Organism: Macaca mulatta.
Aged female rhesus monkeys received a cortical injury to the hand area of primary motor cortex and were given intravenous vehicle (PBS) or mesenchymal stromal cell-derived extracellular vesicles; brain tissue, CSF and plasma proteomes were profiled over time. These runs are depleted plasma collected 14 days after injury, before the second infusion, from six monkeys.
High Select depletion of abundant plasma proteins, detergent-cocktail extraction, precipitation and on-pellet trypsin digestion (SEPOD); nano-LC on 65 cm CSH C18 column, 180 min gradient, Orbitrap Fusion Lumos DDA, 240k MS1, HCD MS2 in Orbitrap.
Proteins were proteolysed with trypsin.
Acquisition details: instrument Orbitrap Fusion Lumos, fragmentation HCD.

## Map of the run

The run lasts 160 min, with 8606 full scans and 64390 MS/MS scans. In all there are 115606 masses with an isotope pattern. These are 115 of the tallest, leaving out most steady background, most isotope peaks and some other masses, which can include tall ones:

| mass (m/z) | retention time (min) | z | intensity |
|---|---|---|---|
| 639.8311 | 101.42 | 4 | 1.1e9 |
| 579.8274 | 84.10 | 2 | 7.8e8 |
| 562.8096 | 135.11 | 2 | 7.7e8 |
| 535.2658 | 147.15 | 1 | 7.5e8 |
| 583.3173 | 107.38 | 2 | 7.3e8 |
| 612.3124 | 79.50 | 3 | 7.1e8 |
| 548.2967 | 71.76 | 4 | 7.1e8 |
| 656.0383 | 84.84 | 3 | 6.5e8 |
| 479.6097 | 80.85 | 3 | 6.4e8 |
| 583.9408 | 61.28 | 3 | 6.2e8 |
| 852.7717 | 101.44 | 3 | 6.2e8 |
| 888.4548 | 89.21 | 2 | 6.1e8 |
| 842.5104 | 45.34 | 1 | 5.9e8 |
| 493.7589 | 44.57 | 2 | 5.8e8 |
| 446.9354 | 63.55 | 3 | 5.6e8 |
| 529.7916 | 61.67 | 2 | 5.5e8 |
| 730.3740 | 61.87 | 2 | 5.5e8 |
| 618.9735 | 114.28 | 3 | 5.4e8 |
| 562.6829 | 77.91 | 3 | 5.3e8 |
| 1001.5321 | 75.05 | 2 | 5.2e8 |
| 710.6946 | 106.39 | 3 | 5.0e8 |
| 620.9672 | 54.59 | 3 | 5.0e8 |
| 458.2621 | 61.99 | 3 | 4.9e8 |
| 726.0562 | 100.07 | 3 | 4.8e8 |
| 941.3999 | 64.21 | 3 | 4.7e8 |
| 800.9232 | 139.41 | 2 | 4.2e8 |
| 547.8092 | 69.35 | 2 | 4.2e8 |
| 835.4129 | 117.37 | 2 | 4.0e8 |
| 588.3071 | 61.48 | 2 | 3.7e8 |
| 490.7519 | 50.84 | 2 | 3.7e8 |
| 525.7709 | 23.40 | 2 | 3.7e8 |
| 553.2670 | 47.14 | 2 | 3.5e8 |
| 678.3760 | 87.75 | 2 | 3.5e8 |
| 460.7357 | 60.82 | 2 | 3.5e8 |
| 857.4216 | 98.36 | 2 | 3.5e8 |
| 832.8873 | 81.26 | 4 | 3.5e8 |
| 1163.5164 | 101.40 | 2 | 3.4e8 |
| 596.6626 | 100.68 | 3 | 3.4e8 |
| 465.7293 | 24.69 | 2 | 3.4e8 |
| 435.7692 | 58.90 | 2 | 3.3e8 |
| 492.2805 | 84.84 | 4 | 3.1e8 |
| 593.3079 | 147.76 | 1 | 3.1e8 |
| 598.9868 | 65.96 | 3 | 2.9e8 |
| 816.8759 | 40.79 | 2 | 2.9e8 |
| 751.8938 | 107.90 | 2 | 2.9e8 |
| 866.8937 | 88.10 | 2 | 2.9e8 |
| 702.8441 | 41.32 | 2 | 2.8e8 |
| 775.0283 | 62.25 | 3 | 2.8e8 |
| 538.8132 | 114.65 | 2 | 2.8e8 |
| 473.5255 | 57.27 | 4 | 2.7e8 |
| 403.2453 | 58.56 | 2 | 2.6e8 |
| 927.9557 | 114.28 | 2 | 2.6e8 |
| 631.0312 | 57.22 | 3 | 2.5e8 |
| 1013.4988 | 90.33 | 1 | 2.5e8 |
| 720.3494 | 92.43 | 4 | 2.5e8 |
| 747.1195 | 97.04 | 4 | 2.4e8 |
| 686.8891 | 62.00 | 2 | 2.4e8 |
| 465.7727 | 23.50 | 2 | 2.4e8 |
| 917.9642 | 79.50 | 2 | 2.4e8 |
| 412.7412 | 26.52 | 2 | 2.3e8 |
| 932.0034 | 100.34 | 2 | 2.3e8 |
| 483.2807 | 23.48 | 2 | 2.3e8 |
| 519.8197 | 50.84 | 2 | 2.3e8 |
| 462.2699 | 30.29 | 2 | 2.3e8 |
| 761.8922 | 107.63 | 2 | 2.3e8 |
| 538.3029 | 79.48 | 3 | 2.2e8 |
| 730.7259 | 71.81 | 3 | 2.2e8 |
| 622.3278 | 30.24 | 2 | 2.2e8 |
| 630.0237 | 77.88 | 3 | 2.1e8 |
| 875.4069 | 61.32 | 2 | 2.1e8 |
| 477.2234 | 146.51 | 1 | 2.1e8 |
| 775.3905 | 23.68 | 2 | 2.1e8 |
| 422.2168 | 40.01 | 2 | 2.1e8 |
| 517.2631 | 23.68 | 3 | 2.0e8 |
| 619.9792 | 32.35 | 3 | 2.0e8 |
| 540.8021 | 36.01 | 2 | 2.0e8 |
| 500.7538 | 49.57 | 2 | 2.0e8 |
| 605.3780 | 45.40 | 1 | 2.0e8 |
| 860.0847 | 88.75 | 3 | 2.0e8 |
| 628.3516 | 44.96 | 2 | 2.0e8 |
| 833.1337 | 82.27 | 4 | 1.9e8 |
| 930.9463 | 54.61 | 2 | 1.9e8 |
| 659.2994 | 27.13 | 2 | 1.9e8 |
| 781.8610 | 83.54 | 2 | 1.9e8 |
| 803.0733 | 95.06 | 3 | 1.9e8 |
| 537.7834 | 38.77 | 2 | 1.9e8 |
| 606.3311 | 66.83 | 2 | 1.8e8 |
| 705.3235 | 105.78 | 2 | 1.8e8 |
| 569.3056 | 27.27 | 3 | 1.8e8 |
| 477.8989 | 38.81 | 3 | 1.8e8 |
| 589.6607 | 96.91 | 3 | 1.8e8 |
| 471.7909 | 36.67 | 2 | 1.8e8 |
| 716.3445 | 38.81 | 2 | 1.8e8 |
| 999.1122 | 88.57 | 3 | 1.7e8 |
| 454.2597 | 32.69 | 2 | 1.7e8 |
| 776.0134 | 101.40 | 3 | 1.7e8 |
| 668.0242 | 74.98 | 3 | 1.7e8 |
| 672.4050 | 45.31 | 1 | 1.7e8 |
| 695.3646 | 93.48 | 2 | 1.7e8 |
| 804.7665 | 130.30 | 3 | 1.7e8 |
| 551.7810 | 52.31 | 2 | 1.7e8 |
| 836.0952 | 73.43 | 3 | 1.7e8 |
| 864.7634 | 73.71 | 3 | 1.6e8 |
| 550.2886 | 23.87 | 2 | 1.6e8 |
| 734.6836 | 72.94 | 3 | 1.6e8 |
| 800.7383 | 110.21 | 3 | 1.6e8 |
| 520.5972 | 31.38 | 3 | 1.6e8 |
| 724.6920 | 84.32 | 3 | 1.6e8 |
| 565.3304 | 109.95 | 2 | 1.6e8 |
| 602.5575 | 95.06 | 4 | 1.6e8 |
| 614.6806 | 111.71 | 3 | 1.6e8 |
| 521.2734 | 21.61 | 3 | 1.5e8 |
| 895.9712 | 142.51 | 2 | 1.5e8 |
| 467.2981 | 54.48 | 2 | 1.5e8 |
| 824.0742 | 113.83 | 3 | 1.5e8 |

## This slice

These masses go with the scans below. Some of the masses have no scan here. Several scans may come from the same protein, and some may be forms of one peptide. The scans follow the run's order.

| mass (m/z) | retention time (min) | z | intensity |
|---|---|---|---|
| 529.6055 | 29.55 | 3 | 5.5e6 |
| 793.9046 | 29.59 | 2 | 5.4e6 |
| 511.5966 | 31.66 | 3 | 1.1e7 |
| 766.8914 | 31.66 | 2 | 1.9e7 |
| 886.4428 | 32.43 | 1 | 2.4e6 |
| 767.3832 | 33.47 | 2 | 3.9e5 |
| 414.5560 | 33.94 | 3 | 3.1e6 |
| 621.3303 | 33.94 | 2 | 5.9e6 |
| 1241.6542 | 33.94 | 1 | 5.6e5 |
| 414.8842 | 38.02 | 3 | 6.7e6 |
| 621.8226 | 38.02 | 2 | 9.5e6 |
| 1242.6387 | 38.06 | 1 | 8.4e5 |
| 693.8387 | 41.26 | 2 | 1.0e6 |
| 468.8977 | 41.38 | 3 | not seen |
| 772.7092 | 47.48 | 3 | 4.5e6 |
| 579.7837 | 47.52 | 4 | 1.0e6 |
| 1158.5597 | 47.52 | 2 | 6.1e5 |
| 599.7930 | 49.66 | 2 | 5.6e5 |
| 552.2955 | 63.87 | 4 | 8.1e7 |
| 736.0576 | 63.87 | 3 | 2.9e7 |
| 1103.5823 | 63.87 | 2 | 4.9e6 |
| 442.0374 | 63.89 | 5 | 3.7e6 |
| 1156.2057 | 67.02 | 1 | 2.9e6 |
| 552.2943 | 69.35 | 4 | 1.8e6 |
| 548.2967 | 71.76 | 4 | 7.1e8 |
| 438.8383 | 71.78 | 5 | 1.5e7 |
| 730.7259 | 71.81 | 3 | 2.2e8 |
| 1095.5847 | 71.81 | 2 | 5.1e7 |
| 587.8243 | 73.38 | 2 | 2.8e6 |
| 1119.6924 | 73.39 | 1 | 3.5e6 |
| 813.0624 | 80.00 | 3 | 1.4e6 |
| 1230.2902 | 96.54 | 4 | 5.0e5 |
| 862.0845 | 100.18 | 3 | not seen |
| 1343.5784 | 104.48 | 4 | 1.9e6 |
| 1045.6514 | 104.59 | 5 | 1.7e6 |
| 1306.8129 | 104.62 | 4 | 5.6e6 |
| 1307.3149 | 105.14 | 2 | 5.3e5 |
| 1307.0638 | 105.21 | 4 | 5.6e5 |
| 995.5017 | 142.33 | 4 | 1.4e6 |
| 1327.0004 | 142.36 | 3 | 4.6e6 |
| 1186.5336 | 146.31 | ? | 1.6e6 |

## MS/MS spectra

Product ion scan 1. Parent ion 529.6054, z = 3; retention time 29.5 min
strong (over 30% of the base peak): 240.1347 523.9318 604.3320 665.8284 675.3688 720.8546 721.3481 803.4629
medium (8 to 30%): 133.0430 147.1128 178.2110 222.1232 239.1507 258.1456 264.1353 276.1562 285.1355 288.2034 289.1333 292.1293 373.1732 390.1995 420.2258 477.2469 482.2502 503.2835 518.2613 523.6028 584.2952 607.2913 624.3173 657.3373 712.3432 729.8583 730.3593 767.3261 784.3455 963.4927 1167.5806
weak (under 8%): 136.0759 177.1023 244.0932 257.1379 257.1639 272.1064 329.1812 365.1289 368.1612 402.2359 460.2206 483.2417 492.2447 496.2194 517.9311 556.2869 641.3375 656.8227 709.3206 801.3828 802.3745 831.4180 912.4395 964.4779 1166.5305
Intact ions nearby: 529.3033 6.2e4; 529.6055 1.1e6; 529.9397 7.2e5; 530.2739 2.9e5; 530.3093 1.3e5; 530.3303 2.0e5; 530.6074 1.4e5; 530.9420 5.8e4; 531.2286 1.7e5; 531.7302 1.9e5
Putative peptide: KQYGFC(+57.02)KATLNEK (almost certain)
From: Alpha-2-HS-glycoprotein (AHSG, F6WRS6)
Peaks accounted for:
y1 147.11
y2 276.16
y3 390.20
y4 503.28
y5 604.33
y6 675.37
y7 803.46
y7++ 402.24
y8 963.49
y8++ 482.25
y10 1167.58
y10++ 584.30
y11++ 665.83
y12++ 729.86
b2 257.16
b3 420.23
b4 477.25
b5 624.32
b6 784.35
b7 912.44
b8++ 492.24
b12++ 720.85
y2-H2O 258.15
y3-NH3 373.17
y6-H2O++ 329.18
y11-H2O++ 656.82
y12-NH3++ 721.35
b2-H2O 239.15
b2-NH3 240.13
b4-NH3 460.22
b5-NH3 607.29
b6-NH3 767.33
b8-H2O++ 483.24
b12-NH3++ 712.34
precursor-H2O+++ 523.60
precursor-NH3+++ 523.93
int(NE) 244.09
int(QY-CO) 264.14
int(C(+57.02)K) 289.13
int(QY) 292.13
int(GFC(+57.02)) 365.13
int(YGF) 368.16
int(QYGF) 496.22
imm(C(cam)) 133.04
imm(Y) 136.08
y12++ isotope 730.36

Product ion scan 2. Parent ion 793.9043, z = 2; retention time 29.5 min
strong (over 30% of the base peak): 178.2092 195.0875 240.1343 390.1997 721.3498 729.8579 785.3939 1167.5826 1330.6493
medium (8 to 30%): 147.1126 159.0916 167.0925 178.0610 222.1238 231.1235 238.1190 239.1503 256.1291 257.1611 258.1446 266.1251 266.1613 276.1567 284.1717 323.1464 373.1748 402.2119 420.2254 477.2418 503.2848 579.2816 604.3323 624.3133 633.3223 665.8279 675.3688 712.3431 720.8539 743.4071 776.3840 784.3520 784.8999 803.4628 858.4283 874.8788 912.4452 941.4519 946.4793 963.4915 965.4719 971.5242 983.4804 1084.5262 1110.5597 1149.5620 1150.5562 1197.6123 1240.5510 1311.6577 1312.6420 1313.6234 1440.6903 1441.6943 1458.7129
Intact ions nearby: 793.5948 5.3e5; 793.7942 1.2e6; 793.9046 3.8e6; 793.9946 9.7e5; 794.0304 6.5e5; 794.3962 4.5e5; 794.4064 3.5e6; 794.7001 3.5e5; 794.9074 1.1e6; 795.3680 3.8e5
Same neutral mass as scan 1, in a different charge state and at about the same time. Shared peaks include scan 1's y4, y5, y6, y7, y8, y10, y11++ and y12++.
Putative peptide: KQYGFC(+57.02)KATLNEK (almost certain)
From: Alpha-2-HS-glycoprotein (AHSG, F6WRS6)
Peaks accounted for:
y1 147.11
y2 276.16
y3 390.20
y4 503.28
y5 604.33
y6 675.37
y7 803.46
y8 963.49
y9 1110.56
y10 1167.58
y11 1330.65
y11++ 665.83
y12 1458.71
y12++ 729.86
b2 257.16
b3 420.23
b4 477.24
b5 624.31
b6 784.35
b7 912.45
b8 983.48
b9 1084.53
b10 1197.61
b11 1311.66
b12 1440.69
b12++ 720.85
y2-H2O 258.14
y3-NH3 373.17
y8-NH3 946.48
y10-H2O 1149.56
y10-NH3 1150.56
y11-H2O 1312.64
y11-NH3 1313.62
y12-NH3 1441.69
y12-NH3++ 721.35
b2-H2O 239.15
b2-NH3 240.13
b3-H2O 402.21
b8-H2O 965.47
b12-NH3++ 712.34
precursor-H2O++ 784.90
precursor-NH3++ 785.39

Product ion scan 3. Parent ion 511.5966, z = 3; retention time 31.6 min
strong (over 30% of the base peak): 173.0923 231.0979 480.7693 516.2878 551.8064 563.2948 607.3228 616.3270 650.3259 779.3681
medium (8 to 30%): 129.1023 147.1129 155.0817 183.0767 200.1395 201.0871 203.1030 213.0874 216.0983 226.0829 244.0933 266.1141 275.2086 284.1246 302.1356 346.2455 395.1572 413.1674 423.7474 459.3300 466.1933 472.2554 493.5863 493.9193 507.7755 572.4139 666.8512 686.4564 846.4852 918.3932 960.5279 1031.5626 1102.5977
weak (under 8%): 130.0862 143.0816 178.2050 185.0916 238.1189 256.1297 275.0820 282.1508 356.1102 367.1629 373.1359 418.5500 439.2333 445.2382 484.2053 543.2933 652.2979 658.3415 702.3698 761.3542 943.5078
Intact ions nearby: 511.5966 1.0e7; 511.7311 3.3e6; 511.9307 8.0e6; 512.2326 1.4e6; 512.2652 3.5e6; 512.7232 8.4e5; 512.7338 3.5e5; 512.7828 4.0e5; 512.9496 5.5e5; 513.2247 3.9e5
Putative peptide: EATEAANC(+57.02)NLLAKK (almost certain)
From: Alpha-2-HS-glycoprotein (AHSG, F6WRS6)
Peaks accounted for:
y1 147.11
y2 275.21
y3 346.25
y4 459.33
y5 572.41
y6 686.46
y7 846.49
y7++ 423.75
y8 960.53
y8++ 480.77
y9 1031.56
y9++ 516.29
y10 1102.60
y10++ 551.81
y11++ 616.33
y12++ 666.85
y13++ 702.37
b2 201.09
b3 302.14
y1-H2O 129.10
y1-NH3 130.09
y8-NH3 943.51
y8-NH3++ 472.26
y9-NH3++ 507.78
y10-NH3++ 543.29
y11-H2O++ 607.32
y12-NH3++ 658.34
b2-H2O 183.08
b3-H2O 284.12
b4-H2O 413.17
b5-H2O 484.21
a2 173.09
int(AA) 143.08
int(AK) 200.14
int(TE-CO) 203.10
int(TE-H2O) 213.09
int(TE) 231.10
int(NC(+57.02)) 275.08

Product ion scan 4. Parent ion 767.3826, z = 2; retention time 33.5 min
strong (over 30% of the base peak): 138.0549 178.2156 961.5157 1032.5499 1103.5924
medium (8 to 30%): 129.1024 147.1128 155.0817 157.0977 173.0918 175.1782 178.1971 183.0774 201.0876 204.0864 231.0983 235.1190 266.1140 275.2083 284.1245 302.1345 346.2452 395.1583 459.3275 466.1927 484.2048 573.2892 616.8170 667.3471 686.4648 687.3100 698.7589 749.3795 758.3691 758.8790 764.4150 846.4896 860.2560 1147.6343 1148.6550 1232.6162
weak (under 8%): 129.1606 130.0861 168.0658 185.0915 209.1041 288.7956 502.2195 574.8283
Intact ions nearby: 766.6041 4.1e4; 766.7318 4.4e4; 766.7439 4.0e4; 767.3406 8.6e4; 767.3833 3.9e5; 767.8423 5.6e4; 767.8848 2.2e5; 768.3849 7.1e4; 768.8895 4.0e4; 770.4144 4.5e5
Against scan 3, this peptide measures about 0.98 Da heavier. Shared peaks include scan 3's b2, b3, y1, y2, y3, y4, y6 and y7. Shifted by that mass, divided by the ion's charge: scan 3's y8 to 961.52, y9 to 1032.55, y10 to 1103.59, y11++ to 616.82, y12++ to 667.35.
Putative peptide: EATEAAN(+0.98)C(+57.02)NLLAKK (almost certain)
From: Alpha-2-HS-glycoprotein (AHSG, F6WRS6)
Peaks accounted for:
y1 147.11
y2 275.21
y3 346.25
y4 459.33
y6 686.46
y7 846.49
y8 961.52
y9 1032.55
y10 1103.59
y11 1232.62
y11++ 616.82
y12++ 667.35
b2 201.09
b3 302.13
b5 502.22
y1-H2O 129.10
y1-NH3 130.09
b2-H2O 183.08
b3-H2O 284.12
b5-H2O 484.20
a2 173.09
precursor-H2O++ 758.37
precursor-NH3++ 758.88
int(TE) 231.10

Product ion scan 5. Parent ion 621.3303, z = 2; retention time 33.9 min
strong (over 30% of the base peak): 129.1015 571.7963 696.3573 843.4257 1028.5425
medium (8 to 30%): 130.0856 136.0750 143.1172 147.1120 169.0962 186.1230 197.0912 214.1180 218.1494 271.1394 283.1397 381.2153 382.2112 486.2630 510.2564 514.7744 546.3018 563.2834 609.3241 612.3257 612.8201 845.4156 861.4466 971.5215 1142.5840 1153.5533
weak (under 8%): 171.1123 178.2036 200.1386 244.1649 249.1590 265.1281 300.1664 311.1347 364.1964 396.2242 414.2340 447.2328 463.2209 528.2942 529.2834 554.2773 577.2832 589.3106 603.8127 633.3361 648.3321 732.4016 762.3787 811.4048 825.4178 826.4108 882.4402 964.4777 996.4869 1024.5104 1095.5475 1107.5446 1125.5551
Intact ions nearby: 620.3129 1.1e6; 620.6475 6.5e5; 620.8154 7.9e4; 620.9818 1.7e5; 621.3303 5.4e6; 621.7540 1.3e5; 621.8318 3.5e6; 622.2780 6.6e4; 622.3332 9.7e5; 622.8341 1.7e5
Putative peptide: VNGKFSVEYAK (almost certain)
From: Alpha-2-HS-glycoprotein (AHSG, F6WRS6)
Peaks accounted for:
y1 147.11
y2 218.15
y3 381.22
y4 510.26
y5 609.32
y6 696.36
y7 843.43
y8 971.52
y8++ 486.26
y9 1028.54
y9++ 514.77
y10 1142.58
y10++ 571.80
b2 214.12
b3 271.14
b5 546.30
b6 633.34
b7 732.40
b8 861.45
b9 1024.51
b10 1095.55
y1-H2O 129.10
y1-NH3 130.09
y2-H2O 200.14
y7-H2O 825.42
y10-NH3 1125.56
y10-NH3++ 563.28
b2-NH3 197.09
b4-NH3 382.21
b5-H2O 528.29
a2 186.12
precursor-H2O++ 612.33
precursor-NH3++ 612.82
int(NGK) 300.17
int(NGKF) 447.23
int(FSVE) 463.22
imm(Y) 136.08

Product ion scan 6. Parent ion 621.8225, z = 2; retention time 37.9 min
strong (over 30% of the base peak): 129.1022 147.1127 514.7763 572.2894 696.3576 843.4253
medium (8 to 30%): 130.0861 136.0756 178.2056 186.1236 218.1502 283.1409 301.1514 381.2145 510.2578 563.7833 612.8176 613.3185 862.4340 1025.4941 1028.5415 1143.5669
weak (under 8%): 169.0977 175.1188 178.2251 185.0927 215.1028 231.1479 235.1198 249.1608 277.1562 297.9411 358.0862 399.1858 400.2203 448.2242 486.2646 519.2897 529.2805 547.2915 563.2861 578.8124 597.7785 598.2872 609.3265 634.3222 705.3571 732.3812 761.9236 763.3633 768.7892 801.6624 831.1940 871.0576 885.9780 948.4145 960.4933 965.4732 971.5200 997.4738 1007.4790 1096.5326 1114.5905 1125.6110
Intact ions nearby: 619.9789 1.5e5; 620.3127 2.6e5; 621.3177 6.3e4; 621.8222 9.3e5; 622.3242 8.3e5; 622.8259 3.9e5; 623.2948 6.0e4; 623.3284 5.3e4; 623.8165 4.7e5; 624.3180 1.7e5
Against scan 5, the neutral mass is about 0.98 Da heavier. Shared peaks include that scan's y4, y5, y6, y7, y8, y8++, y9 and y9++. Shifted by that mass: scan 5's b2 to 215.10, b5 to 547.29, b6 to 634.32, b8 to 862.43, b9 to 1025.49.
Putative peptide: VN(+0.98)GKFSVEYAK (almost certain)
From: Alpha-2-HS-glycoprotein (AHSG, F6WRS6)
Peaks accounted for:
y1 147.11
y2 218.15
y3 381.21
y4 510.26
y5 609.33
y6 696.36
y7 843.43
y8 971.52
y8++ 486.26
y9 1028.54
y9++ 514.78
y10 1143.57
y10++ 572.29
b2 215.10
b4 400.22
b5 547.29
b6 634.32
b8 862.43
b9 1025.49
b10 1096.53
y1-H2O 129.10
y1-NH3 130.09
y10-H2O++ 563.29
b5-H2O 529.28
b9-H2O 1007.48
a5 519.29
precursor-H2O++ 612.82
int(GK) 186.12
int(N(+0.98)GK) 301.15
imm(Y) 136.08
y10-H2O++ isotope 563.78
precursor-H2O++ isotope 613.32

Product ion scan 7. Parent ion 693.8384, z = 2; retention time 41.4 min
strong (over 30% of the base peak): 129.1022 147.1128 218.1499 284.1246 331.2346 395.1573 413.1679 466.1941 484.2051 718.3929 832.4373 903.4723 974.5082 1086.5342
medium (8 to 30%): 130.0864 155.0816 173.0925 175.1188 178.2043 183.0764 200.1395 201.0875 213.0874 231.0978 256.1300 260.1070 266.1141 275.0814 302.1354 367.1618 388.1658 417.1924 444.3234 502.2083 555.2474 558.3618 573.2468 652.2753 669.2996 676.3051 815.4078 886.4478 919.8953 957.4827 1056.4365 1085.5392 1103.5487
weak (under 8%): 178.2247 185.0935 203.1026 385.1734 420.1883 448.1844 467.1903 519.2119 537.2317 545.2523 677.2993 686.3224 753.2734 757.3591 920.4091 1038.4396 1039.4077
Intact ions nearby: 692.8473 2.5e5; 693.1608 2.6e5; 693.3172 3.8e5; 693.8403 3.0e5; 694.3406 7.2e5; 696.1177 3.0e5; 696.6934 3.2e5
Putative peptide: EAT(-18.01)EAANC(+57.02)NLLAK (highly likely)
From: Alpha-2-HS-glycoprotein (AHSG, F6WRS6)
Peaks accounted for:
y1 147.11
y2 218.15
y3 331.23
y4 444.32
y5 558.36
y6 718.39
y7 832.44
y8 903.47
y9 974.51
y10 1103.55
b2 201.09
b3 284.12
b4 413.17
b5 484.21
b6 555.25
b10 1056.44
y1-H2O 129.10
y1-NH3 130.09
y2-H2O 200.14
y7-NH3 815.41
y8-NH3 886.45
y9-NH3 957.48
y10-H2O 1085.54
y10-NH3 1086.53
b2-H2O 183.08
b3-H2O 266.11
b4-H2O 395.16
b5-H2O 466.19
b6-H2O 537.23
b10-H2O 1038.44
b10-NH3 1039.41
a2 173.09
a3 256.13
a4 385.17
int(AT(-18.01)) 155.08
int(T(-18.01)E-CO) 185.09
int(T(-18.01)E) 213.09
int(NC(+57.02)) 275.08
int(C(+57.02)NL) 388.17
int(NC(+57.02)NL) 502.21

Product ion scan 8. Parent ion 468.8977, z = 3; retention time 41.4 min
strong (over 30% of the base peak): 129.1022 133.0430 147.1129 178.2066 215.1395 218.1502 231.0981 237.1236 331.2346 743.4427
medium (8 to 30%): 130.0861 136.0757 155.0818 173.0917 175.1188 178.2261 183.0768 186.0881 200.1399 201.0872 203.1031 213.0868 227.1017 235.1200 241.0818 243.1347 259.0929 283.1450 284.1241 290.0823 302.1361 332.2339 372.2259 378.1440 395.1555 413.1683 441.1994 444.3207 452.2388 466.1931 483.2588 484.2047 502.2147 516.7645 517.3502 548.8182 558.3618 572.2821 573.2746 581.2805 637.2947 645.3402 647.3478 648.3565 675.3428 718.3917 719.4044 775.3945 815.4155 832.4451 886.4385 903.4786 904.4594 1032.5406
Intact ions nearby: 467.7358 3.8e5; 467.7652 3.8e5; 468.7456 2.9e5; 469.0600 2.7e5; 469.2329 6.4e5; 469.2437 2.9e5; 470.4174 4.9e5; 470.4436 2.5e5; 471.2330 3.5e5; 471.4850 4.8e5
Against scan 7, this peptide measures about 18.01 Da heavier. Shared peaks include that scan's b2, y1, y2, y3, y4, y5, y6 and y8. Moved by the same mass: scan 7's b3 to 302.14, b5 to 502.21.
Putative peptide: EATEAANC(+57.02)NLLAK (almost certain)
From: Alpha-2-HS-glycoprotein (AHSG, F6WRS6)
Peaks accounted for:
y1 147.11
y2 218.15
y3 331.23
y4 444.32
y5 558.36
y6 718.39
y8 903.48
y8++ 452.24
b2 201.09
b3 302.14
b5 502.21
y1-H2O 129.10
y1-NH3 130.09
y2-H2O 200.14
y7-NH3 815.42
y8-NH3 886.44
b2-H2O 183.08
b3-H2O 284.12
b4-H2O 413.17
b5-H2O 484.20
a2 173.09
imm(C(cam)) 133.04

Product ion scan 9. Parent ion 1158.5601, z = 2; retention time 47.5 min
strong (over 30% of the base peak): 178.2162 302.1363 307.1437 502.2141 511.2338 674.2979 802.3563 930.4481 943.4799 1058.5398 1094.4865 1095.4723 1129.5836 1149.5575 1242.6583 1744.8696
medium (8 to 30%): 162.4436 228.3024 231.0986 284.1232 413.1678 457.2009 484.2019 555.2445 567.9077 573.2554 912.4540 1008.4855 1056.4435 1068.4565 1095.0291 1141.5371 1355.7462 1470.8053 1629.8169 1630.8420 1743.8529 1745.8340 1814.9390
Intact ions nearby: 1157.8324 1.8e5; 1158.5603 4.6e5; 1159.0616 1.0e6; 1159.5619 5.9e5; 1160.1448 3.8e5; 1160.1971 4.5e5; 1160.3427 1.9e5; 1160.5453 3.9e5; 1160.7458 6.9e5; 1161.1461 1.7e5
Compared with scan 3, this peptide measures about 783.34 Da heavier. The peaks in common include scan 3's b3. Shifted by that mass: scan 3's y1 to 930.45 (y7 here), y2 to 1058.54 (y8 here), y3 to 1129.58 (y9 here), y4 to 1242.66 (y10 here), y5 to 1355.75 (y11 here).
Putative peptide: EATEAANC(+57.02)NLLAKKQYGFC(+57.02)K (almost certain)
From: Alpha-2-HS-glycoprotein (AHSG, F6WRS6)
Peaks accounted for:
y2 307.14
y4 511.23
y5 674.30
y6 802.36
y7 930.45
y8 1058.54
y9 1129.58
y10 1242.66
y11 1355.75
y13 1629.82
y14 1743.85
y15 1814.94
y16++ 943.48
b3 302.14
b5 502.21
b6 573.26
b3-H2O 284.12
b4-H2O 413.17
b5-H2O 484.20
b6-H2O 555.24
b10-H2O 1056.44
precursor-H2O++ 1149.56
int(TE) 231.10
y14 isotope 1744.87

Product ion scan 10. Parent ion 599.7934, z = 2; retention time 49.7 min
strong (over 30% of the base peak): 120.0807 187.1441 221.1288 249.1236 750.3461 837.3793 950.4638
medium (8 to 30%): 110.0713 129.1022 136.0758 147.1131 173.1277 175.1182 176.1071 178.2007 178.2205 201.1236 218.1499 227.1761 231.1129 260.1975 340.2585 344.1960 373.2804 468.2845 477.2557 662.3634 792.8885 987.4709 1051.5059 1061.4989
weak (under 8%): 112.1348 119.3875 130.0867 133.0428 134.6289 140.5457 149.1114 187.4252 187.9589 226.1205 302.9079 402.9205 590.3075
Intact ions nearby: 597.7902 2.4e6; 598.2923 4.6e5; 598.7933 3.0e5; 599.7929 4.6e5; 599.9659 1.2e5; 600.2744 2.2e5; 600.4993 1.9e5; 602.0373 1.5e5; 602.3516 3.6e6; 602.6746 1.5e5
Putative peptide: FTISGTDC(+57.02)VAK (almost certain)
From: Alpha-2-HS-glycoprotein (AHSG, F6WRS6)
Peaks accounted for:
y1 147.11
y2 218.15
y7 750.35
y8 837.38
y9 950.46
y10 1051.51
b2 249.12
y1-H2O 129.10
y1-NH3 130.09
y2-NH3 201.12
b2-H2O 231.11
b3-H2O 344.20
a2 221.13
imm(F) 120.08
imm(C(cam)) 133.04

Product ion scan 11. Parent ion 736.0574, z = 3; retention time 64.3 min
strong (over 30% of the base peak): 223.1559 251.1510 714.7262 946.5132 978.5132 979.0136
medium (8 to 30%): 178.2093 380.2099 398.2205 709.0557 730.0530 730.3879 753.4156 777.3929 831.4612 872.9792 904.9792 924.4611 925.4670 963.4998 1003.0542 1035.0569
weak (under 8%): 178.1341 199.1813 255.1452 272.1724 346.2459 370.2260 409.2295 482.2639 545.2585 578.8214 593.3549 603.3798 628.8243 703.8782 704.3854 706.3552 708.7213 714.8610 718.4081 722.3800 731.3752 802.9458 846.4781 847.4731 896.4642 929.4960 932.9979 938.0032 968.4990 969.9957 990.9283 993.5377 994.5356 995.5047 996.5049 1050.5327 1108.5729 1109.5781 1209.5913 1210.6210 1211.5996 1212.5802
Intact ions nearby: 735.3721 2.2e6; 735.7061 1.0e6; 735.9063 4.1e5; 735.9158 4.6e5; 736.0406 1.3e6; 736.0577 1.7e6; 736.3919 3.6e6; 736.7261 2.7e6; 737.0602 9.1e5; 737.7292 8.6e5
Putative peptide: HLFM(+15.99)GVVSLRSPSGEALHPR (almost certain)
From: Alpha-2-HS-glycoprotein (AHSG, F6WRS6)
Peaks accounted for:
y2 272.17
y3 409.23
y5 593.35
y9 963.50
y10 1050.53
y13++ 703.88
y14++ 753.42
y15++ 802.95
y16++ 831.46
y17++ 904.98
y18++ 978.51
y19++ 1035.06
b2 251.15
b3 398.22
b4 545.26
b10++ 578.82
y2-NH3 255.15
y6-H2O 704.39
y17-CH4SO++ 872.98
y17-NH3++ 896.46
y18-CH4SO++ 946.51
y18-NH3++ 970.00
y19-CH4SO++ 1003.05
b3-H2O 380.21
a2 223.16
a3 370.23
precursor-CH4SO+++ 714.73
precursor-H2O+++ 730.05
precursor-NH3+++ 730.39
y18++ isotope 979.01

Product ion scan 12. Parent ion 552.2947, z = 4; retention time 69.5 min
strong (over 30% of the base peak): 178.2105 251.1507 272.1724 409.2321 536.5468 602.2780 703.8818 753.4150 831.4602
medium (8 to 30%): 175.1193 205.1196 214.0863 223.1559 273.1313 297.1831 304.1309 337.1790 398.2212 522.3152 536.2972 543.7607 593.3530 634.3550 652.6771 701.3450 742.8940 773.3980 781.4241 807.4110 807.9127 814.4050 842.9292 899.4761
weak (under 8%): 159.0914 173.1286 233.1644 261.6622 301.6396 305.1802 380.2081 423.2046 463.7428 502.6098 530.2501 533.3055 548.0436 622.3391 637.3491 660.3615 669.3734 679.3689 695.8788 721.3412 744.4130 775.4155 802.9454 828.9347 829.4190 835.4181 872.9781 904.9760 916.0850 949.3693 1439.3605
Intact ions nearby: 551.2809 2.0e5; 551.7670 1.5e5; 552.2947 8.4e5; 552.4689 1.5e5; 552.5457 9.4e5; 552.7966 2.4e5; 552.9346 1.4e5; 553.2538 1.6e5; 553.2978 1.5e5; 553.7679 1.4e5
Same neutral mass as scan 11, at another charge, but 5 min later. Recurring here: that scan's y2, y3, y5, y13++, y14++, y15++, y16++ and y17++.
Putative peptide: HLFM(+15.99)GVVSLRSPSGEALHPR (almost certain)
From: Alpha-2-HS-glycoprotein (AHSG, F6WRS6)
Peaks accounted for:
y1 175.12
y2 272.17
y3 409.23
y3++ 205.12
y4 522.32
y4++ 261.66
y5 593.35
y5++ 297.18
y12++ 660.36
y13++ 703.88
y14++ 753.42
y14+++ 502.61
y15++ 802.95
y16++ 831.46
y17++ 904.98
y18+++ 652.68
b2 251.15
b3 398.22
b4++ 273.13
b5 602.28
b5++ 301.64
b6 701.35
b11++ 622.34
b14++ 742.89
b15++ 807.41
b16++ 842.93
b17++ 899.48
y14-H2O++ 744.41
y17-CH4SO++ 872.98
b3-H2O 380.21
b6-CH4SO 637.35
a2 223.16
precursor-CH4SO++++ 536.30
precursor-NH3++++ 548.04
int(M(+15.99)GV) 304.13
precursor-CH4SO++++ isotope 536.55
b15++ isotope 807.91

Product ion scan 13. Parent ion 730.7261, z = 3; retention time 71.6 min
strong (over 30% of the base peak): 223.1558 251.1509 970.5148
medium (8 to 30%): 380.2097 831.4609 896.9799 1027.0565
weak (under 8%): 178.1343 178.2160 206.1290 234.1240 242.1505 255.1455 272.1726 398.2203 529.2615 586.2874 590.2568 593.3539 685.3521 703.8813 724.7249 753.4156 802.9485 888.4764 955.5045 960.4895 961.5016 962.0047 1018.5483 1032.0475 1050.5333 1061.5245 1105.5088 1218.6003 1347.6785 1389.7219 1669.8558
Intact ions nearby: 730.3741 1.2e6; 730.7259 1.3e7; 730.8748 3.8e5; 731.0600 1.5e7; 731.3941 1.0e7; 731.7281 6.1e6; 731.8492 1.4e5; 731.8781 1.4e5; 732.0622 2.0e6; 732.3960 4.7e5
Compared with scan 12, the neutral mass is about 15.99 Da lighter. Shared peaks include that scan's b2, b3, y2, y5, y13++, y14++, y15++ and y16++. Shifted by that mass, divided by the ion's charge: scan 12's b5 to 586.29, b6 to 685.35, y17++ to 896.98.
Putative peptide: HLFMGVVSLRSPSGEALHPR (almost certain)
From: Alpha-2-HS-glycoprotein (AHSG, F6WRS6)
Peaks accounted for:
y2 272.17
y5 593.35
y10 1050.53
y13++ 703.88
y14++ 753.42
y15++ 802.95
y16++ 831.46
y17++ 896.98
y18++ 970.51
y19++ 1027.06
b2 251.15
b3 398.22
b4 529.26
b5 586.29
b6 685.35
y2-NH3 255.15
y13-NH3 1389.72
y17-NH3++ 888.48
y18-H2O++ 961.50
y18-NH3++ 962.00
y19-NH3++ 1018.55
b3-H2O 380.21
a2 223.16
precursor-H2O+++ 724.72

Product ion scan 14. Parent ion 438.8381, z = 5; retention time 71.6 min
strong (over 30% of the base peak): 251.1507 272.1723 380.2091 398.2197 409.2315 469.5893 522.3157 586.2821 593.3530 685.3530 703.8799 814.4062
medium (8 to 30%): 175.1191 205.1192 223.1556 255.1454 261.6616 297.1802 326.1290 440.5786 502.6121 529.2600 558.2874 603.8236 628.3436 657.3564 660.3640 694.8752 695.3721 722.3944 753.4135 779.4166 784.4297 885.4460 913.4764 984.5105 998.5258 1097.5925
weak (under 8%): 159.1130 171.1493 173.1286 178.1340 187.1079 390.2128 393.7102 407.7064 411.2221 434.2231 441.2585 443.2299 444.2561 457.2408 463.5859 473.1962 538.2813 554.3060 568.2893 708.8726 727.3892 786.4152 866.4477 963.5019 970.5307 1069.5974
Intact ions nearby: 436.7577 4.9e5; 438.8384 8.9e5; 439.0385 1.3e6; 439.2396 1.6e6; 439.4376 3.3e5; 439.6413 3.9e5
Same neutral mass as scan 13, at another charge and at about the same time. Recurring here: that scan's b3, b4, b5, b6, y2, y5, y13++ and y14++.
Putative peptide: HLFMGVVSLRSPSGEALHPR (almost certain)
From: Alpha-2-HS-glycoprotein (AHSG, F6WRS6)
Peaks accounted for:
y1 175.12
y2 272.17
y3 409.23
y3++ 205.12
y4 522.32
y4++ 261.66
y5 593.35
y5++ 297.18
y6 722.39
y7 779.42
y7++ 390.21
y8 866.45
y9 963.50
y11++ 603.82
y12++ 660.36
y12+++ 440.58
y13++ 703.88
y13+++ 469.59
y14++ 753.41
y14+++ 502.61
b2 251.15
b3 398.22
b4 529.26
b5 586.28
b6 685.35
y2-NH3 255.15
y13-H2O++ 694.88
y13-NH3++ 695.37
b3-H2O 380.21
a2 223.16
a5 558.29
a6 657.36
int(VS-CO) 159.11
int(VS) 187.11
int(SLRS) 444.26

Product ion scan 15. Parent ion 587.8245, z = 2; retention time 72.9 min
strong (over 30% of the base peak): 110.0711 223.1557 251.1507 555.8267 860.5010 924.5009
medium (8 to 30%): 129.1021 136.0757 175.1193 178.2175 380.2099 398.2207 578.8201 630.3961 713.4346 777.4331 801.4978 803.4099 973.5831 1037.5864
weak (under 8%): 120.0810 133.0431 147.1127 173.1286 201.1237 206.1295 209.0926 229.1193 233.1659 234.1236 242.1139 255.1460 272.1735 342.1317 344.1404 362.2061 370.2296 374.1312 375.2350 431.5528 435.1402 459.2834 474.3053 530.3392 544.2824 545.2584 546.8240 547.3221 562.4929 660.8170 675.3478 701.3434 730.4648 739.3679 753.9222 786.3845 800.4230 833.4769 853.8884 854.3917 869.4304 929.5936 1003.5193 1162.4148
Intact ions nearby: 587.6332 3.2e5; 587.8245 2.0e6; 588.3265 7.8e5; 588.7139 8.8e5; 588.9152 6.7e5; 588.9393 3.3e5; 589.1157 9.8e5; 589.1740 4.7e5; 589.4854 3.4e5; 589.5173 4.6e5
Relative to scan 12, the neutral mass is about 1031.52 Da lighter. Shared peaks include that scan's b2, b3, b6 and y1.
Putative peptide: HLFM(+15.99)GVVSLR (almost certain)
From: Alpha-2-HS-glycoprotein (AHSG, F6WRS6)
Peaks accounted for:
y1 175.12
y3 375.24
y4 474.31
y6 630.40
y7 777.43
y8 924.50
y9 1037.59
b2 251.15
b3 398.22
b4 545.26
b6 701.34
b7 800.42
y7-CH4SO 713.43
y8-CH4SO 860.50
y9-CH4SO 973.58
b3-H2O 380.21
b8-H2O 869.43
a2 223.16
a3 370.23
precursor-CH4SO++ 555.83
precursor-H2O++ 578.82
int(SL-CO) 173.13
int(SL) 201.12
imm(H) 110.07
imm(F) 120.08

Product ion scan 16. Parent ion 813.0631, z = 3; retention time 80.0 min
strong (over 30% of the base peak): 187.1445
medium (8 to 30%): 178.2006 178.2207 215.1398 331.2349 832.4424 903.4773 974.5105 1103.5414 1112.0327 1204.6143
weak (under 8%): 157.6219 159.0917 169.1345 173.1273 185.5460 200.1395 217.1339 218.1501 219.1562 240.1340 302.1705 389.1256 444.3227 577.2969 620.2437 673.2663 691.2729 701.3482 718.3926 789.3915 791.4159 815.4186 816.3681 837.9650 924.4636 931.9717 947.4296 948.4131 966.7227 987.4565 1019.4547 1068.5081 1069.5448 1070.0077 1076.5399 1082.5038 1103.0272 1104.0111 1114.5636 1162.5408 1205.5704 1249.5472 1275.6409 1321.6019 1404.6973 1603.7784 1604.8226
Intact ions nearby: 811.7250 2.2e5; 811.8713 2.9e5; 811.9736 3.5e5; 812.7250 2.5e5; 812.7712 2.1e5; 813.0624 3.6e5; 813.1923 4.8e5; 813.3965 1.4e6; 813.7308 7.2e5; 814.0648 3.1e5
Relative to scan 8, this peptide measures about 1032.50 Da heavier. Recurring here: scan 8's y2, y3, y4, y6 and y8.
Putative peptide: TISGTDC(+57.02)VAKEATEAANC(+57.02)NLLAK (almost certain)
From: Alpha-2-HS-glycoprotein (AHSG, F6WRS6)
Peaks accounted for:
y2 218.15
y3 331.23
y4 444.32
y6 718.39
y7 832.44
y8 903.48
y9 974.51
y10 1103.54
y11 1204.61
y12 1275.64
y13 1404.70
y17++ 931.97
y20++ 1068.51
y21++ 1112.03
b2 215.14
b3 302.17
b11 1162.54
y2-H2O 200.14
y7-NH3 815.42
y21-H2O++ 1103.03
b8-H2O 816.37
a2 187.14
int(NC(+57.02)N) 389.13
y2 isotope 219.16

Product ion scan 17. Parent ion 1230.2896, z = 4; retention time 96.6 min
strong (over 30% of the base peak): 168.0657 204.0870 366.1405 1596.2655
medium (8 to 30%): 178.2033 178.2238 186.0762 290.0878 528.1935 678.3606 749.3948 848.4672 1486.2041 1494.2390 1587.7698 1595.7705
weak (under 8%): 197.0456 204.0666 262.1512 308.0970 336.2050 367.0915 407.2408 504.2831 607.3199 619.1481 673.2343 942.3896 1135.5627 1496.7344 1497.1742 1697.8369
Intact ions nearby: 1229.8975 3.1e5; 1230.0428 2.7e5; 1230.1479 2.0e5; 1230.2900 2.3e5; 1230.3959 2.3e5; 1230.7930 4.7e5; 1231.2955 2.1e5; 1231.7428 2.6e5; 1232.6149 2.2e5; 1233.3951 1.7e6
Putative peptide: VVHAAEAAVTAFNAQNN(+1929.67)GSNFQLEEISR as its M+1 isotope (highly likely)
From: Alpha-2-HS-glycoprotein (AHSG, F6WRS6)
Peaks accounted for:
y2 262.15
y4 504.28
y9 1135.56
b3 336.21
b4 407.24
b6 607.32
b7 678.36
b8 749.39
b9 848.47
oxonium HexNAc-2H2O 168.07
oxonium HexNAc-H2O 186.08
oxonium HexNAc 204.09
oxonium NeuGc-H2O 290.09
oxonium NeuGc 308.10
oxonium HexHexNAc 366.14
oxonium Hex2HexNAc 528.19
Y0++ 1494.24
Y1++ 1595.77
Y1++ isotope 1596.27

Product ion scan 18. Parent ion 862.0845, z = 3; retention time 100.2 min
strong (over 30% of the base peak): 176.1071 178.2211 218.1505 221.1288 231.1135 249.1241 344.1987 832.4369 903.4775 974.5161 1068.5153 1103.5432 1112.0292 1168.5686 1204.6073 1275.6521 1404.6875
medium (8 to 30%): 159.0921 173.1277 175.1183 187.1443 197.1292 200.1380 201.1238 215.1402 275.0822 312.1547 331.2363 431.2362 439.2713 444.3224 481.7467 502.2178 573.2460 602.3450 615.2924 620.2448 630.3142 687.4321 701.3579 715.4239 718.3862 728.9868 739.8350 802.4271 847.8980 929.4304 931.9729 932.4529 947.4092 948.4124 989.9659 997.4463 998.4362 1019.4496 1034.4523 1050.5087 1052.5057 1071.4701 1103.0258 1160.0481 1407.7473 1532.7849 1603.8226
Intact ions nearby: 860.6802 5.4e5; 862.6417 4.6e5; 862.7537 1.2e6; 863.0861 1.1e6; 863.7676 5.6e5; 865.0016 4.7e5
Against scan 16, this peptide measures about 147.06 Da heavier. The peaks in common include that scan's y9, y10, y11, y12, y13, y17++, y20++ and y21++.
Putative peptide: FTISGTDC(+57.02)VAKEATEAANC(+57.02)NLLAK (almost certain)
From: Alpha-2-HS-glycoprotein (AHSG, F6WRS6)
Peaks accounted for:
y2 218.15
y3 331.24
y4 444.32
y6 718.39
y7 832.44
y8 903.48
y9 974.52
y10 1103.54
y11 1204.61
y12 1275.65
y13 1404.69
y14 1532.78
y15 1603.82
y17++ 931.97
y20++ 1068.52
y21++ 1112.03
y22++ 1168.57
b2 249.12
y2-NH3 201.12
y21-H2O++ 1103.03
y22-NH3++ 1160.05
b2-H2O 231.11
b3-H2O 344.20
b4-H2O 431.24
b10-H2O 1034.45
a2 221.13
int(TI-CO) 187.14
int(TI-H2O) 197.13
int(TI) 215.14
int(NC(+57.02)) 275.08

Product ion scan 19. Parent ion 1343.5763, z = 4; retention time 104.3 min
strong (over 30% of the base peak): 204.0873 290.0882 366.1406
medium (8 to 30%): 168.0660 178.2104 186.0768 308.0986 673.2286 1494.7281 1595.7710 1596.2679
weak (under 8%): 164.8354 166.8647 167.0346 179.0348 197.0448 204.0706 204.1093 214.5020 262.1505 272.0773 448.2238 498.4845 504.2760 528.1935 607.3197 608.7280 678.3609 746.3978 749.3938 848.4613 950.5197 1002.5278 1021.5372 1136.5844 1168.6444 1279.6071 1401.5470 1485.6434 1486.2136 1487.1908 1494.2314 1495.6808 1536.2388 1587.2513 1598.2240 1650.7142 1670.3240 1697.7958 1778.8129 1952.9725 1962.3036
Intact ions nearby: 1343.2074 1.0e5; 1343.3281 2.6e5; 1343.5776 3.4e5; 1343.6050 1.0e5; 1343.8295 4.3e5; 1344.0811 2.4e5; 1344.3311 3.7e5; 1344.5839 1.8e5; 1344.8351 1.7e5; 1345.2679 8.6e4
Putative peptide: VVHAAEAAVTAFNAQNNGSNFQLEEISR plus an N-glycan near 2384 Da; its composition is open (highly likely)
From: Alpha-2-HS-glycoprotein (AHSG, F6WRS6)
Peaks accounted for:
y2 262.15
y4 504.28
y6 746.40
y8 1021.54
b6 607.32
b7 678.36
b8 749.39
b9 848.46
b11-H2O 1002.53
oxonium HexNAc-2H2O 168.07
oxonium HexNAc-H2O 186.08
oxonium HexNAc 204.09
oxonium HexHexNAc 366.14
oxonium Hex2HexNAc 528.19
Y0++ 1494.23
Y1++ 1595.77
Y0++ isotope 1494.73
Y1++ isotope 1596.27

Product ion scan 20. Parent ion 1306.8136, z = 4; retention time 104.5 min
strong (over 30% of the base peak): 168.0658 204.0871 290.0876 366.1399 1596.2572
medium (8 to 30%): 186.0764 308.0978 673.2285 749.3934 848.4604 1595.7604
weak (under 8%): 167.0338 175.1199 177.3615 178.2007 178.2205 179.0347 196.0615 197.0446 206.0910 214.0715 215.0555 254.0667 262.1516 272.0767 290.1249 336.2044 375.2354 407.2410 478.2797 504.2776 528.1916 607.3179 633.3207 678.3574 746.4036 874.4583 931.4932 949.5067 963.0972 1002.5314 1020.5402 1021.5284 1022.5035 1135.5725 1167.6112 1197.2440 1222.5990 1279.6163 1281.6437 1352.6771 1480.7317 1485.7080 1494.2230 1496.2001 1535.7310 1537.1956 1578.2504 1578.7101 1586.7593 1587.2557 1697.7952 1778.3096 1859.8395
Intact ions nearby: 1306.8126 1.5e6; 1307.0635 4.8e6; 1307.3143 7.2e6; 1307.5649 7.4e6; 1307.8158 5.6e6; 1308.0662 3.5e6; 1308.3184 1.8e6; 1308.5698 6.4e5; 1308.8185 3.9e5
Putative peptide: VVHAAEAAVTAFNAQNN(+2236.76)GSNFQLEEISR (highly likely)
From: Alpha-2-HS-glycoprotein (AHSG, F6WRS6)
Peaks accounted for:
y1 175.12
y2 262.15
y3 375.24
y4 504.28
y5 633.32
y6 746.40
y7 874.46
y8 1021.53
y9 1135.57
y10 1222.60
y11 1279.62
b3 336.20
b4 407.24
b5 478.28
b6 607.32
b7 678.36
b8 749.39
b9 848.46
b10 949.51
b11 1020.54
b12 1167.61
b13 1281.64
b14 1352.68
b15 1480.73
b10-H2O 931.49
b11-H2O 1002.53
oxonium HexNAc-2H2O 168.07
oxonium HexNAc-H2O 186.08
oxonium HexNAc 204.09
oxonium NeuGc-H2O 290.09
oxonium NeuGc 308.10
oxonium HexHexNAc 366.14
oxonium Hex2HexNAc 528.19
Y0++ 1494.22
Y1++ 1595.76
Y3++ 1778.31
Y1++ isotope 1596.26

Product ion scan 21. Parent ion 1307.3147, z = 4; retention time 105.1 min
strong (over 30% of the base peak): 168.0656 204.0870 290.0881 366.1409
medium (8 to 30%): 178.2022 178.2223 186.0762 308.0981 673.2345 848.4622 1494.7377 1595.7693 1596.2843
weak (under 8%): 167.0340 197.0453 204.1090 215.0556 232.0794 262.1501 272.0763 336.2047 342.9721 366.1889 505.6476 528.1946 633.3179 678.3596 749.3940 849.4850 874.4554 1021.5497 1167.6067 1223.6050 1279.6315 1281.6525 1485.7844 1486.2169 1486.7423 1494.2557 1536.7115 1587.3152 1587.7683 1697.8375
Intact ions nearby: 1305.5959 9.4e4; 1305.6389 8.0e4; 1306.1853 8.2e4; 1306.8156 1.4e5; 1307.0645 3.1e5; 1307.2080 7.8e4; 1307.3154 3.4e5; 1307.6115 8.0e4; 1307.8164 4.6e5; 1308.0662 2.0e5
Putative peptide: VVHAAEAAVTAFNAQNN(+2236.76)GSNFQLEEISR as its M+2 isotope (highly likely)
From: Alpha-2-HS-glycoprotein (AHSG, F6WRS6)
Peaks accounted for:
y2 262.15
y5 633.32
y7 874.46
y8 1021.55
y11 1279.63
b3 336.20
b7 678.36
b8 749.39
b9 848.46
b12 1167.61
b13 1281.65
b8-H2O++ 366.19
oxonium HexNAc-2H2O 168.07
oxonium HexNAc-H2O 186.08
oxonium HexNAc 204.09
oxonium NeuGc-H2O 290.09
oxonium NeuGc 308.10
oxonium HexHexNAc 366.14
oxonium Hex2HexNAc 528.19
Y0++ 1494.26
Y1++ 1595.77
Y1++ isotope 1596.28

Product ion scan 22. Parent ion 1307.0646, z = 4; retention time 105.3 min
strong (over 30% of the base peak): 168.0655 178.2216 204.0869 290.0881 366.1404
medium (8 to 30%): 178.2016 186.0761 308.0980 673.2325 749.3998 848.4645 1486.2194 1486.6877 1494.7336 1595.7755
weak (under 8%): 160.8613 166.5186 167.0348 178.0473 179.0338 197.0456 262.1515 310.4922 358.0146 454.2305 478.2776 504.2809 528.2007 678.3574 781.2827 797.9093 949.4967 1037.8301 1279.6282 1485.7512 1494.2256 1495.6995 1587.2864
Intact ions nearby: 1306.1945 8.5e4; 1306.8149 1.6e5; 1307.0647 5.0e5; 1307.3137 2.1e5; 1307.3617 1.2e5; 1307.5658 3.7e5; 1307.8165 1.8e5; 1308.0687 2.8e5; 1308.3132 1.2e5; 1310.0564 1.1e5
Putative peptide: VVHAAEAAVTAFNAQNN(+2236.76)GSNFQLEEISR as its M+1 isotope (highly likely)
From: Alpha-2-HS-glycoprotein (AHSG, F6WRS6)
Peaks accounted for:
y2 262.15
y4 504.28
y11 1279.63
b5 478.28
b7 678.36
b8 749.40
b9 848.46
b16++ 797.91
oxonium HexNAc-2H2O 168.07
oxonium HexNAc-H2O 186.08
oxonium HexNAc 204.09
oxonium NeuGc-H2O 290.09
oxonium NeuGc 308.10
oxonium HexHexNAc 366.14
Y0++ 1494.23
Y1++ 1595.78
Y0++ isotope 1494.73

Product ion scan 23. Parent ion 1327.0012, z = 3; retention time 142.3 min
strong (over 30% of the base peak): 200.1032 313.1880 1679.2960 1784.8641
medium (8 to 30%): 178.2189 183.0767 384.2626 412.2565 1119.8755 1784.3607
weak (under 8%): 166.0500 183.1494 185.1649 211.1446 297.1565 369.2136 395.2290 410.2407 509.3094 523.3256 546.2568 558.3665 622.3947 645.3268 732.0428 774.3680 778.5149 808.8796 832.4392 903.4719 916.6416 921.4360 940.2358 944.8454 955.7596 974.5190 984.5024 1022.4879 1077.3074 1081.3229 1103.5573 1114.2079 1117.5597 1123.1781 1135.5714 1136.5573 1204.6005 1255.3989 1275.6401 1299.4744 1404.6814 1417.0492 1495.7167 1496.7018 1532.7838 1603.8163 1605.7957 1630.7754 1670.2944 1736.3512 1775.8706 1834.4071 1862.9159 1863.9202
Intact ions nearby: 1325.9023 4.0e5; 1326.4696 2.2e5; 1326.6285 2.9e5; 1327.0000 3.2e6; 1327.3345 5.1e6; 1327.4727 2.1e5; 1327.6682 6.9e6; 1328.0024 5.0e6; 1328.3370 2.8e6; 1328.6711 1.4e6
Against scan 18, this peptide measures about 1394.75 Da heavier. The peaks in common include scan 18's y8, y9, y10, y11, y12, y13, y14 and y15.
Putative peptide: AQLVPLPPSTYVEFTISGTDC(+57.02)VAKEATEAANC(+57.02)NLLAK (highly likely)
From: Alpha-2-HS-glycoprotein (AHSG, F6WRS6)
Peaks accounted for:
y5 558.37
y7 832.44
y8 903.47
y9 974.52
y10 1103.56
y11 1204.60
y12 1275.64
y13 1404.68
y14 1532.78
y15 1603.82
y17 1862.92
y30++ 1630.78
y31++ 1679.30
y33++ 1784.36
b2 200.10
b3 313.19
b4 412.26
b5 509.31
b6 622.39
y31-H2O++ 1670.29
y33-NH3++ 1775.87
b2-NH3 183.08
b4-NH3 395.23
a4 384.26
int(PL-CO) 183.15
int(PL) 211.14
int(PPSTY) 546.26
int(PPSTYV) 645.33
y33++ isotope 1784.86
y17 isotope 1863.92

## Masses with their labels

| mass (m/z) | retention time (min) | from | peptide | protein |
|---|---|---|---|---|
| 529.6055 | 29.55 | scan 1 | KQYGFC(+57.02)KATLNEK | AHSG |
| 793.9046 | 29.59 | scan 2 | KQYGFC(+57.02)KATLNEK | AHSG |
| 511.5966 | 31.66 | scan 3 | EATEAANC(+57.02)NLLAKK | AHSG |
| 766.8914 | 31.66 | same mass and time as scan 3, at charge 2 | EATEAANC(+57.02)NLLAKK | AHSG |
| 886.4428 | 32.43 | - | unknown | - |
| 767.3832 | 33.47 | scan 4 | EATEAAN(+0.98)C(+57.02)NLLAKK | AHSG |
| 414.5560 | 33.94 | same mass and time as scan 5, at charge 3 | VNGKFSVEYAK | AHSG |
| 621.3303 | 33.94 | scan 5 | VNGKFSVEYAK | AHSG |
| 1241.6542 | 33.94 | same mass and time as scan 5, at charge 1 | VNGKFSVEYAK | AHSG |
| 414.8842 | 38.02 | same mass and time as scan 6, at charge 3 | VN(+0.98)GKFSVEYAK | AHSG |
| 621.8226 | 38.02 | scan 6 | VN(+0.98)GKFSVEYAK | AHSG |
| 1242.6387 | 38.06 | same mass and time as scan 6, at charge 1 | VN(+0.98)GKFSVEYAK | AHSG |
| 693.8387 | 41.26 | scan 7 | EAT(-18.01)EAANC(+57.02)NLLAK | AHSG |
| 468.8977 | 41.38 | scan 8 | EATEAANC(+57.02)NLLAK | AHSG |
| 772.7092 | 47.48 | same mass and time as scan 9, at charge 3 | EATEAANC(+57.02)NLLAKKQYGFC(+57.02)K | AHSG |
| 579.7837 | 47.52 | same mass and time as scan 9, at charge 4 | EATEAANC(+57.02)NLLAKKQYGFC(+57.02)K | AHSG |
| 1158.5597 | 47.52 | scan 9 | EATEAANC(+57.02)NLLAKKQYGFC(+57.02)K | AHSG |
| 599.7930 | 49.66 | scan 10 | FTISGTDC(+57.02)VAK | AHSG |
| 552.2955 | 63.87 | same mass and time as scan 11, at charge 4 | HLFM(+15.99)GVVSLRSPSGEALHPR | AHSG |
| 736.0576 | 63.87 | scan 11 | HLFM(+15.99)GVVSLRSPSGEALHPR | AHSG |
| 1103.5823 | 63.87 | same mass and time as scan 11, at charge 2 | HLFM(+15.99)GVVSLRSPSGEALHPR | AHSG |
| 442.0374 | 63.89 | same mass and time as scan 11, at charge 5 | HLFM(+15.99)GVVSLRSPSGEALHPR | AHSG |
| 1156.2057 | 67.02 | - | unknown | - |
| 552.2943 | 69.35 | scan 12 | HLFM(+15.99)GVVSLRSPSGEALHPR | AHSG |
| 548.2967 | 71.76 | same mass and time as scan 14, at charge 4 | HLFMGVVSLRSPSGEALHPR | AHSG |
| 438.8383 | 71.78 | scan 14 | HLFMGVVSLRSPSGEALHPR | AHSG |
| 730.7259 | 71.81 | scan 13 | HLFMGVVSLRSPSGEALHPR | AHSG |
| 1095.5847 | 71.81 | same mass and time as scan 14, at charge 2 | HLFMGVVSLRSPSGEALHPR | AHSG |
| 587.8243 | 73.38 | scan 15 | HLFM(+15.99)GVVSLR | AHSG |
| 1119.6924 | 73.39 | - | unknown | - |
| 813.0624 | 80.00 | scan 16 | TISGTDC(+57.02)VAKEATEAANC(+57.02)NLLAK | AHSG |
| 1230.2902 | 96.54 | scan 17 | VVHAAEAAVTAFNAQNN(+1929.67)GSNFQLEEISR as its M+1 isotope | AHSG |
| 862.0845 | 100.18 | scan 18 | FTISGTDC(+57.02)VAKEATEAANC(+57.02)NLLAK | AHSG |
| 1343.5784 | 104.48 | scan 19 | VVHAAEAAVTAFNAQNNGSNFQLEEISR plus an N-glycan near 2384 Da; its composition is open | AHSG |
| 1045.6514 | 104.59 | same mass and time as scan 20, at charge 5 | VVHAAEAAVTAFNAQNN(+2236.76)GSNFQLEEISR | AHSG |
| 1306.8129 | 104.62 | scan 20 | VVHAAEAAVTAFNAQNN(+2236.76)GSNFQLEEISR | AHSG |
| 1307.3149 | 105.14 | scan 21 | VVHAAEAAVTAFNAQNN(+2236.76)GSNFQLEEISR as its M+2 isotope | AHSG |
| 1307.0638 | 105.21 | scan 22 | VVHAAEAAVTAFNAQNN(+2236.76)GSNFQLEEISR as its M+1 isotope | AHSG |
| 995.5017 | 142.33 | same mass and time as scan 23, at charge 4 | AQLVPLPPSTYVEFTISGTDC(+57.02)VAKEATEAANC(+57.02)NLLAK | AHSG |
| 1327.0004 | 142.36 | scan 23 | AQLVPLPPSTYVEFTISGTDC(+57.02)VAKEATEAANC(+57.02)NLLAK | AHSG |
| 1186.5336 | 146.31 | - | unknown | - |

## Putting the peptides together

- Scans 1, 2, 3, 4, 5, 6, 7, 8, 9, 10, 11, 12, 13, 14, 15, 16, 17, 18, 19, 20, 21, 22 and 23: 12 peptides of Alpha-2-HS-glycoprotein (AHSG, F6WRS6). These scans cover residues 110-120, 149-226 and 307-326 of its 356 residues.